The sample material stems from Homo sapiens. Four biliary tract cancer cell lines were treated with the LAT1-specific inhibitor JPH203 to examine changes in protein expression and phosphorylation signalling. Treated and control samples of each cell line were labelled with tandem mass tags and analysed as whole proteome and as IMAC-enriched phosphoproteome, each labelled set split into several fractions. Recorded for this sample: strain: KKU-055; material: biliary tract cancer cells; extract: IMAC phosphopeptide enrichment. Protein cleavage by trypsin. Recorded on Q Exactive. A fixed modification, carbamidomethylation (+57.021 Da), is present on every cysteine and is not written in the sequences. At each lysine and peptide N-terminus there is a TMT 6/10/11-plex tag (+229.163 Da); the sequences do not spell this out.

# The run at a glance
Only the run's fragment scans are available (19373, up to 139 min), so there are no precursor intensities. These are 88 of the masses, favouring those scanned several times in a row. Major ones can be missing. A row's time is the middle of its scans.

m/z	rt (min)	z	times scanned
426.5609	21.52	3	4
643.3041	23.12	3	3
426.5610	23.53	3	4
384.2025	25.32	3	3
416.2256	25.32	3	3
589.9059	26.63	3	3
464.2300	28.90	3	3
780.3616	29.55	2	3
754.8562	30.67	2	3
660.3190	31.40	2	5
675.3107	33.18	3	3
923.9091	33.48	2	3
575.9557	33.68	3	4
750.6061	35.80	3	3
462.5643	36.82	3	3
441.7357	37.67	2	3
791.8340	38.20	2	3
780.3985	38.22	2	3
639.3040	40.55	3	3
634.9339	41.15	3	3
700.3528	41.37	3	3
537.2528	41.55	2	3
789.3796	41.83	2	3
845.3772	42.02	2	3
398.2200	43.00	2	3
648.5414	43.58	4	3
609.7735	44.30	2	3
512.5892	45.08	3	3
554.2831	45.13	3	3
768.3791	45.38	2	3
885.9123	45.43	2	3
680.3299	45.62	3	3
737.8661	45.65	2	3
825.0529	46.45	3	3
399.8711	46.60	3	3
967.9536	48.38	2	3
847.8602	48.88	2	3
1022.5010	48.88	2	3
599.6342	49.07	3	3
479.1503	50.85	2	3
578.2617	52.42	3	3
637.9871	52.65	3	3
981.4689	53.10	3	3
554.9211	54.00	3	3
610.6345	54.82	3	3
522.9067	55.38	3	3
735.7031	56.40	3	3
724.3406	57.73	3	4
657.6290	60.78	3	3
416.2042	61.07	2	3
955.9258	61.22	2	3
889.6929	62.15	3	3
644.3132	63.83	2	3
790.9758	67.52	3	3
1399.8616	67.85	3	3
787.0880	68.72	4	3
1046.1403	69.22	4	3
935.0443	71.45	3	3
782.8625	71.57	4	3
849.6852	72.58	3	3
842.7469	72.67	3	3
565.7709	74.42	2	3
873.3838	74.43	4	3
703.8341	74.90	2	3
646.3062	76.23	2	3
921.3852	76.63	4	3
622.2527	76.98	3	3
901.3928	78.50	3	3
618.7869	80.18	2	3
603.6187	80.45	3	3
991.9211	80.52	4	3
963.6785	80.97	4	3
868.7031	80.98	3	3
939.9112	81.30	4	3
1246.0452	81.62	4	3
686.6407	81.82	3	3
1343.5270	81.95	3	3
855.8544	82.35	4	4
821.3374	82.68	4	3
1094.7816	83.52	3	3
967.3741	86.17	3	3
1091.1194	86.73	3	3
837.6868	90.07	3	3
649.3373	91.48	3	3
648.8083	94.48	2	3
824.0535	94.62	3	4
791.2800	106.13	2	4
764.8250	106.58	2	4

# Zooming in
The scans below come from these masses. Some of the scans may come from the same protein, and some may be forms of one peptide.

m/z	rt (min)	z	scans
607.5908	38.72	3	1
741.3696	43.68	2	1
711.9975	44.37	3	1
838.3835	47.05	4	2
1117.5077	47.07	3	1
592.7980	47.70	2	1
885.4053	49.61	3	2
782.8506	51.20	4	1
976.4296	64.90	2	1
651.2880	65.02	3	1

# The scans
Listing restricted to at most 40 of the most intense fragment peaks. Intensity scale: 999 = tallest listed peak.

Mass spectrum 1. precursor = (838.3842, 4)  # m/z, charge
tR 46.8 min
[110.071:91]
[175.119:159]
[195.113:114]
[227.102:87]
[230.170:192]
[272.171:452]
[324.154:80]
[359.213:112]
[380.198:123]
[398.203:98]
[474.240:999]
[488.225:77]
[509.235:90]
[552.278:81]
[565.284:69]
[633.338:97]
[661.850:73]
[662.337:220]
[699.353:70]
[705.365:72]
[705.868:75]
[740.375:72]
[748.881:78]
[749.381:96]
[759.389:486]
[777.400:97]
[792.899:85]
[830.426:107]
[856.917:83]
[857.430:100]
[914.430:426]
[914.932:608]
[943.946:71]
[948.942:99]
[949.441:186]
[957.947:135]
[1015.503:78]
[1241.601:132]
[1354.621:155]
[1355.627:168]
Annotated peaks: 175.119 [y1], 272.171 [y2], 359.213 [b1], 474.240 [b2], 699.353 [b4], 633.338 [b9++], 661.850 [b10++], 705.365 [b11++], 748.881 [b12++], 856.917 [b14++], 914.430 [b15++], 957.947 [b16++], 565.284 [y5-H3PO4], 662.337 [y6-H3PO4], 759.389 [y7-H3PO4], 380.198 [y7-H3PO4++], 830.426 [y8-H3PO4], 1015.503 [y10-H3PO4], 1241.601 [y12-H3PO4], 948.942 [b16-H2O++], 949.441 [b16-NH3++], 195.113 [internal PP], 227.102 [internal PE], 324.154 [internal PPE], 509.235 [internal PPEGQ], 110.071 [H immonium], 230.170 [cleaved tag], 705.868 [b11++ 13C], 749.381 [b12++ 13C], 914.932 [b15++ 13C]
Proposed peptides: {"EDPQARPLEGSSSEDSPPEGQAPPSHS[Phospho]PR": "85%", "EDPQARPLEGSSSEDSPPEGQAPPS[Phospho]HSPR": "15%"}
Same sequence; the site is what is uncertain.

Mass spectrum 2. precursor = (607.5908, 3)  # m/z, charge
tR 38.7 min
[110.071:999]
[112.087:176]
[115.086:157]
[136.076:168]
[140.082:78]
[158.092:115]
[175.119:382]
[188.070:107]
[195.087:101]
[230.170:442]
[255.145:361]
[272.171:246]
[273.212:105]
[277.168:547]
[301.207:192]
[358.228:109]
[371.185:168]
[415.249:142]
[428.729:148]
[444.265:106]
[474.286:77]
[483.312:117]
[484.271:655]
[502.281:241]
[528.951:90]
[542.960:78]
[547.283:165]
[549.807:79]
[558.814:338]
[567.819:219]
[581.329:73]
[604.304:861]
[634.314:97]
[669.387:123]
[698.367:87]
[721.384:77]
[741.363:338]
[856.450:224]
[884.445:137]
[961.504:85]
Annotated peaks: 175.119 [y1], 272.171 [y2], 547.283 [y5], 604.304 [y6], 741.363 [y7], 371.185 [y7++], 301.207 [b1], 358.228 [b2], 415.249 [b3], 502.281 [b4], 158.092 [y1-NH3], 255.145 [y2-NH3], 484.271 [b4-H2O], 581.329 [b5-H2O], 273.212 [a1], 474.286 [a4], 195.087 [internal HG], 110.071 [H immonium], 112.087 [R-NH3 immonium], 136.076 [Y immonium], 230.170 [cleaved tag]
Proposed peptides: {"AGGSPAS[Phospho]Y[Phospho]HGSTSPR": "55%", "AGGS[Phospho]PAS[Phospho]YHGSTSPR": "25%", "AGGS[Phospho]PASY[Phospho]HGSTSPR": "20%"}
Same sequence; the site is what is uncertain.

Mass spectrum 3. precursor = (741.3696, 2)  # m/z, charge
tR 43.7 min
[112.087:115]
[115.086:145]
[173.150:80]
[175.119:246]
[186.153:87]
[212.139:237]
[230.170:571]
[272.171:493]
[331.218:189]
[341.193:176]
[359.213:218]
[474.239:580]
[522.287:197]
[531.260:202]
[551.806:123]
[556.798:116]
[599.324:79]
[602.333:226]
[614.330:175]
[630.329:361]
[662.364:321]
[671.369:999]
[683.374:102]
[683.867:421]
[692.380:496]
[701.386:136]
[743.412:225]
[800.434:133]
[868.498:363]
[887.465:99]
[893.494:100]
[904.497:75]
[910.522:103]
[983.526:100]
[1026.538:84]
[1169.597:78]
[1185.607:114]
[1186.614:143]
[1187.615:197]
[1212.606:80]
Annotated peaks: 175.119 [y1], 272.171 [y2], 359.213 [b1], 474.239 [b2], 531.260 [b3], 630.329 [b4], 743.412 [b5], 800.434 [b6], 887.465 [b7], 522.287 [b8++], 341.193 [y3-H3PO4], 910.522 [y9-H3PO4], 1026.538 [b8-NH3], 556.798 [b9-H3PO4++], 331.218 [a1], 602.333 [a4], 692.380 [prec-H3PO4++], 112.087 [R-NH3 immonium], 230.170 [cleaved tag]
Proposed peptides: {"EDGVLGSRS[Phospho]PR": "99%"}

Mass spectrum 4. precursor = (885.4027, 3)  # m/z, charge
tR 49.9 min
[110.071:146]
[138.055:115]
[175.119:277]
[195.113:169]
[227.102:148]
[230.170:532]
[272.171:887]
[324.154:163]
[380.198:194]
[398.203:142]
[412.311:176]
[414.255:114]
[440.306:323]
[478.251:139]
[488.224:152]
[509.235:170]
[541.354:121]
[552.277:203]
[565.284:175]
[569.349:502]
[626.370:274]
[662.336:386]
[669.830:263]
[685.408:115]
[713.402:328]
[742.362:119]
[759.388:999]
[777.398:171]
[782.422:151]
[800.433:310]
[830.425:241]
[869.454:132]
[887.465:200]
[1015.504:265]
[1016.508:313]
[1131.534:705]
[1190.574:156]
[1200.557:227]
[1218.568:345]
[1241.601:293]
Annotated peaks: 175.119 [y1], 272.171 [y2], 440.306 [b2], 569.349 [b3], 626.370 [b4], 713.402 [b5], 800.433 [b6], 887.465 [b7], 1016.508 [b8], 1131.534 [b9], 1218.568 [b10], 478.251 [y4-H3PO4], 565.284 [y5-H3PO4], 662.336 [y6-H3PO4], 759.388 [y7-H3PO4], 380.198 [y7-H3PO4++], 830.425 [y8-H3PO4], 1015.504 [y10-H3PO4], 1241.601 [y12-H3PO4], 669.830 [y13-H3PO4++], 782.422 [b6-H2O], 869.454 [b7-H2O], 1200.557 [b10-H2O], 412.311 [a2], 541.354 [a3], 685.408 [a5], 1190.574 [a10], 195.113 [internal PP], 227.102 [internal PE], 324.154 [internal PPE], 509.235 [internal PPEGQ], 110.071 [H immonium], 230.170 [cleaved tag]
Proposed peptides: {"PLEGSSSEDSPPEGQAPPSHS[Phospho]PR": "98%"}

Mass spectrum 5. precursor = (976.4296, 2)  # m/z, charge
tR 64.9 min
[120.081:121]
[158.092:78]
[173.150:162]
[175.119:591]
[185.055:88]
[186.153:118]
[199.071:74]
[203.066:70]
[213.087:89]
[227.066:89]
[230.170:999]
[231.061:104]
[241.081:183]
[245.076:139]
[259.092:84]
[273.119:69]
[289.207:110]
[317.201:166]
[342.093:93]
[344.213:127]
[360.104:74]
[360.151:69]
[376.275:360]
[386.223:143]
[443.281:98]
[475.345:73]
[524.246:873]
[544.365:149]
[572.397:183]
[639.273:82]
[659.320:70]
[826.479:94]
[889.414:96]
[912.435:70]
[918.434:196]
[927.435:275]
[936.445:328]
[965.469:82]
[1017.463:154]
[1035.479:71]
Annotated peaks: 175.119 [y1], 524.246 [y4], 639.273 [y5], 965.469 [y8], 317.201 [b1], 158.092 [y1-NH3], 273.119 [y2-NH3], 360.151 [y3-NH3], 386.223 [b2-H3PO4], 659.320 [b5-H3PO4], 889.414 [b7-H3PO4], 1017.463 [b8-H3PO4], 289.207 [a1], 927.435 [prec-H3PO4++], 185.055 [internal SD-H2O], 203.066 [internal SD], 120.081 [F immonium], 230.170 [cleaved tag]
Proposed peptides: {"SS[Phospho]GSETEQVVDFSDR": "40%", "SSGS[Phospho]ETEQVVDFSDR": "30%", "SSGSET[Phospho]EQVVDFSDR": "25%"}
Same sequence; the site is what is uncertain.

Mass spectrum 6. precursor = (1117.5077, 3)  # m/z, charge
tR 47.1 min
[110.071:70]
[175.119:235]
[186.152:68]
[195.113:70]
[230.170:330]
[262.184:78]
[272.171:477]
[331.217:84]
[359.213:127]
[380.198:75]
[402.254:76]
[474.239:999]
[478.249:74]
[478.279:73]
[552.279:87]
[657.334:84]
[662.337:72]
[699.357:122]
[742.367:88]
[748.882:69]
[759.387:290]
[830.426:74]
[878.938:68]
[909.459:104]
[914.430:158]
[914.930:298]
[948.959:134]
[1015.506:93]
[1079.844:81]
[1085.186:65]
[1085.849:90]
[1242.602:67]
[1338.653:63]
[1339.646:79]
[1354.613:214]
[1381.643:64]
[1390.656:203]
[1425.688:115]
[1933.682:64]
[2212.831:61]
Same neutral mass as scan 1, at another charge and at about the same time. The peaks in common include scan 1's b1, b2, b4, b12++, b15++, y1 and y2.
Annotated peaks: 175.119 [y1], 272.171 [y2], 359.213 [b1], 474.239 [b2], 699.357 [b4], 748.882 [b12++], 914.430 [b15++], 478.249 [y4-H3PO4], 662.337 [y6-H3PO4], 759.387 [y7-H3PO4], 380.198 [y7-H3PO4++], 830.426 [y8-H3PO4], 1015.506 [y10-H3PO4], 1338.653 [y13-H3PO4], 1425.688 [y14-H3PO4], 909.459 [b6-NH3], 331.217 [a1], 195.113 [internal PP], 110.071 [H immonium], 230.170 [cleaved tag], 914.930 [b15++ 13C], 1339.646 [y13-H3PO4 13C]
Proposed peptides: {"EDPQARPLEGSSSEDSPPEGQAPPSHS[Phospho]PR": "90%"}

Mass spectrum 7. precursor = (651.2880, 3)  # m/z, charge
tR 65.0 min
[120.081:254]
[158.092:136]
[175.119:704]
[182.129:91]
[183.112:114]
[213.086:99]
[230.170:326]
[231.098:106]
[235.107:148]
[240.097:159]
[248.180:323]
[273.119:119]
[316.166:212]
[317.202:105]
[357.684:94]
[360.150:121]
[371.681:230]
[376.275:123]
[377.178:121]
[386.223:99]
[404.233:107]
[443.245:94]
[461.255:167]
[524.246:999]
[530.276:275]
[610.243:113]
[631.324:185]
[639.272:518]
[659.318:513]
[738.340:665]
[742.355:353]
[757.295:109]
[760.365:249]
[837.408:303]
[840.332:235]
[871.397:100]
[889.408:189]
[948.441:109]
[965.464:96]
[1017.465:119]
Annotated peaks: 175.119 [y1], 377.178 [y3], 524.246 [y4], 639.272 [y5], 738.340 [y6], 837.408 [y7], 965.464 [y8], 317.202 [b1], 404.233 [b2], 461.255 [b3], 757.295 [b5], 158.092 [y1-NH3], 273.119 [y2-NH3], 360.150 [y3-NH3], 948.441 [y8-NH3], 386.223 [b2-H2O], 443.245 [b3-H2O], 530.276 [b4-H3PO4], 610.243 [b4-H2O], 659.318 [b5-H3PO4], 760.365 [b6-H3PO4], 840.332 [b6-H2O], 889.408 [b7-H3PO4], 1017.465 [b8-H3PO4], 213.086 [internal ET-H2O], 231.098 [internal ET], 235.107 [internal FS], 120.081 [F immonium], 230.170 [cleaved tag]
Proposed peptides: {"SSGS[Phospho]ETEQVVDFSDR": "95%"}

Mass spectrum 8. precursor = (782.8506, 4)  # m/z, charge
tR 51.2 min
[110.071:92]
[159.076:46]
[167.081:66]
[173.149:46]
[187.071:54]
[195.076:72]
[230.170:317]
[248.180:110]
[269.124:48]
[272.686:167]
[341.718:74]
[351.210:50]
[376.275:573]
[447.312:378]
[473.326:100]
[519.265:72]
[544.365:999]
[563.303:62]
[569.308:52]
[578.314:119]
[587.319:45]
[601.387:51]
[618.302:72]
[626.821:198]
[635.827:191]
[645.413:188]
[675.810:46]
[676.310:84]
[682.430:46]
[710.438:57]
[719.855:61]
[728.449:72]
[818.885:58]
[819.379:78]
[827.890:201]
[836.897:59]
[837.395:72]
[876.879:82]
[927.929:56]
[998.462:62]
Annotated peaks: 376.275 [y1], 447.312 [y2], 544.365 [y3], 272.686 [y3++], 645.413 [y4], 519.265 [b6++], 728.449 [y5-CH4SO], 682.430 [b4-H3PO4], 341.718 [b4-H3PO4++], 578.314 [b8-H3PO4++], 618.302 [b8-H2O++], 675.810 [b9-NH3++], 159.076 [internal AS], 187.071 [internal GE], 230.170 [cleaved tag], 676.310 [b9-NH3++ 13C]
Proposed peptides: {"RRAS[Phospho]WASENGET[Phospho]DAEGTQM[Oxidation]TPAK isolated at M+1": "35%", "RRAS[Phospho]WASENGETDAEGT[Phospho]QM[Oxidation]TPAK isolated at M+1": "25%", "RRAS[Phospho]WAS[Phospho]ENGETDAEGTQM[Oxidation]TPAK isolated at M+1": "20%", "RRASWASEN[Deamidated]GET[Phospho]DAEGT[Phospho]QM[Oxidation]TPAK": "5%"}

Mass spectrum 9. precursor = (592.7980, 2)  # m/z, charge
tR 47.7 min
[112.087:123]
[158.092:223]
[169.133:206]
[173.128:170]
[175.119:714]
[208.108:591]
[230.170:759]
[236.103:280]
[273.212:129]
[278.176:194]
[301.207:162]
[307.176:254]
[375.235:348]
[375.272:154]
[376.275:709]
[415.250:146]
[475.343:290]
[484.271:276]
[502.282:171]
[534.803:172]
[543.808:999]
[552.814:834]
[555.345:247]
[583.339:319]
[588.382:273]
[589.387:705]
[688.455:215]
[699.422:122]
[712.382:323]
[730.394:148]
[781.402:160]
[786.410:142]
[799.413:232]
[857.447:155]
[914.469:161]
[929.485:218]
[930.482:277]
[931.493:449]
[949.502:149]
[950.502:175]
Annotated peaks: 175.119 [y1], 375.235 [y3], 301.207 [b1], 415.250 [b3], 158.092 [y1-NH3], 786.410 [y8-H3PO4], 484.271 [b4-H3PO4], 583.339 [b5-H3PO4], 712.382 [b6-H3PO4], 799.413 [b7-H3PO4], 273.212 [a1], 543.808 [prec-H3PO4++], 112.087 [R-NH3 immonium], 230.170 [cleaved tag]
Proposed peptides: {"AGGS[Phospho]VESLR": "85%", "AGGSVES[Phospho]LR": "15%"}
Same sequence; the site is what is uncertain.

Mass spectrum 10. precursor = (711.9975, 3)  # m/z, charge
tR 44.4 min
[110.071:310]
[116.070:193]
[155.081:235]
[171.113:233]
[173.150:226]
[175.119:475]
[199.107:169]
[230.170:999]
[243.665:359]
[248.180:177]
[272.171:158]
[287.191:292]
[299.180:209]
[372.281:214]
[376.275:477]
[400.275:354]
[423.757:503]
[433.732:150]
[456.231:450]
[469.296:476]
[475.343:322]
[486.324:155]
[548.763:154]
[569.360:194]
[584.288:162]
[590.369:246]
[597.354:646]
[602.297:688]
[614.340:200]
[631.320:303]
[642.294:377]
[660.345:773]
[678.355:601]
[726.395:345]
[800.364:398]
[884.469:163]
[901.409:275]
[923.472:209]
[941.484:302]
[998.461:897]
Annotated peaks: 175.119 [y1], 456.231 [y4], 642.294 [y6], 800.364 [y8], 901.409 [y9], 998.461 [y10], 287.191 [b1], 400.275 [b2], 469.296 [b3-H3PO4], 597.354 [b4-H3PO4], 726.395 [b5-H3PO4], 884.469 [b7-H3PO4], 941.484 [b8-H3PO4], 372.281 [a2], 155.081 [internal GP], 171.113 [internal PT-CO], 199.107 [internal PT], 110.071 [H immonium], 230.170 [cleaved tag]
Proposed peptides: {"GLS[Phospho]QEGTGPPTSAGEGHSR": "99%"}

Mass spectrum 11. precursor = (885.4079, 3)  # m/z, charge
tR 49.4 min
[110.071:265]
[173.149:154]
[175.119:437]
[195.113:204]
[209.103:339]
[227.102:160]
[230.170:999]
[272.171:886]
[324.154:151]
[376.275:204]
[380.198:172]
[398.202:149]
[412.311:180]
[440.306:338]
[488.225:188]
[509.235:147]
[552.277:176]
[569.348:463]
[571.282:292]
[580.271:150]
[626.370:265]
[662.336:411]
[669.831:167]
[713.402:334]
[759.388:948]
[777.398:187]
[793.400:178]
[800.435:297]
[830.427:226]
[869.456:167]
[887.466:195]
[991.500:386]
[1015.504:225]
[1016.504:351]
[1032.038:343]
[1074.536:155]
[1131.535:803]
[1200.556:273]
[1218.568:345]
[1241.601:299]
Same precursor as scan 4. Recurring here: that scan's b5, b6, b7, b8, b9, b10, y1 and y2.
Annotated peaks: 175.119 [y1], 272.171 [y2], 440.306 [b2], 569.348 [b3], 626.370 [b4], 713.402 [b5], 800.435 [b6], 887.466 [b7], 1016.504 [b8], 1131.535 [b9], 1218.568 [b10], 662.336 [y6-H3PO4], 759.388 [y7-H3PO4], 380.198 [y7-H3PO4++], 830.427 [y8-H3PO4], 1015.504 [y10-H3PO4], 1241.601 [y12-H3PO4], 669.831 [y13-H3PO4++], 869.456 [b7-H2O], 1200.556 [b10-H2O], 412.311 [a2], 195.113 [internal PP], 227.102 [internal PE], 324.154 [internal PPE], 509.235 [internal PPEGQ], 580.271 [internal PPEGQA], 110.071 [H immonium], 230.170 [cleaved tag]
Proposed peptides: {"PLEGSSSEDSPPEGQAPPSHS[Phospho]PR": "85%", "PLEGSSSEDSPPEGQAPPS[Phospho]HSPR": "15%"}
Same sequence; the site is what is uncertain.

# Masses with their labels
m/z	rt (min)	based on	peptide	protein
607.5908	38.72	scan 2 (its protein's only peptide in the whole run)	AGGSPAS[Phospho]Y[Phospho]HGSTSPR (site uncertain)	EPN2 (or a close relative) (rests on one peptide)
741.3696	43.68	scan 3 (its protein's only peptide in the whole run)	EDGVLGSRS[Phospho]PR	FAM193A (rests on one peptide)
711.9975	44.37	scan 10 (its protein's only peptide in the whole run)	GLS[Phospho]QEGTGPPTSAGEGHSR	RNF213 (rests on one peptide)
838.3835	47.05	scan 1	EDPQARPLEGSSSEDSPPEGQAPPSHS[Phospho]PR (site uncertain)	GTF3C1
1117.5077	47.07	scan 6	EDPQARPLEGSSSEDSPPEGQAPPSHS[Phospho]PR	GTF3C1
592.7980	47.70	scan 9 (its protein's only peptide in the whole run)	AGGS[Phospho]VESLR (site uncertain)	SASH1 (rests on one peptide)
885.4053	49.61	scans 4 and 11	PLEGSSSEDSPPEGQAPPSHS[Phospho]PR	GTF3C1
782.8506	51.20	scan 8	RRAS[Phospho]WASENGET[Phospho]DAEGTQM[Oxidation]TPAK isolated at M+1 (modification uncertain)	GTF3C1
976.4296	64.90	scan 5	SS[Phospho]GSETEQVVDFSDR (site uncertain)	KAT7
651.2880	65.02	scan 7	SSGS[Phospho]ETEQVVDFSDR	KAT7

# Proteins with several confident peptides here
- Scans 1, 4, 6, 8 and 11: 3 peptides of General transcription factor 3C polypeptide 1 (GTF3C1, Q12789). These scans cover residues 1830-1858 and 1862-1884 of its 2109 residues.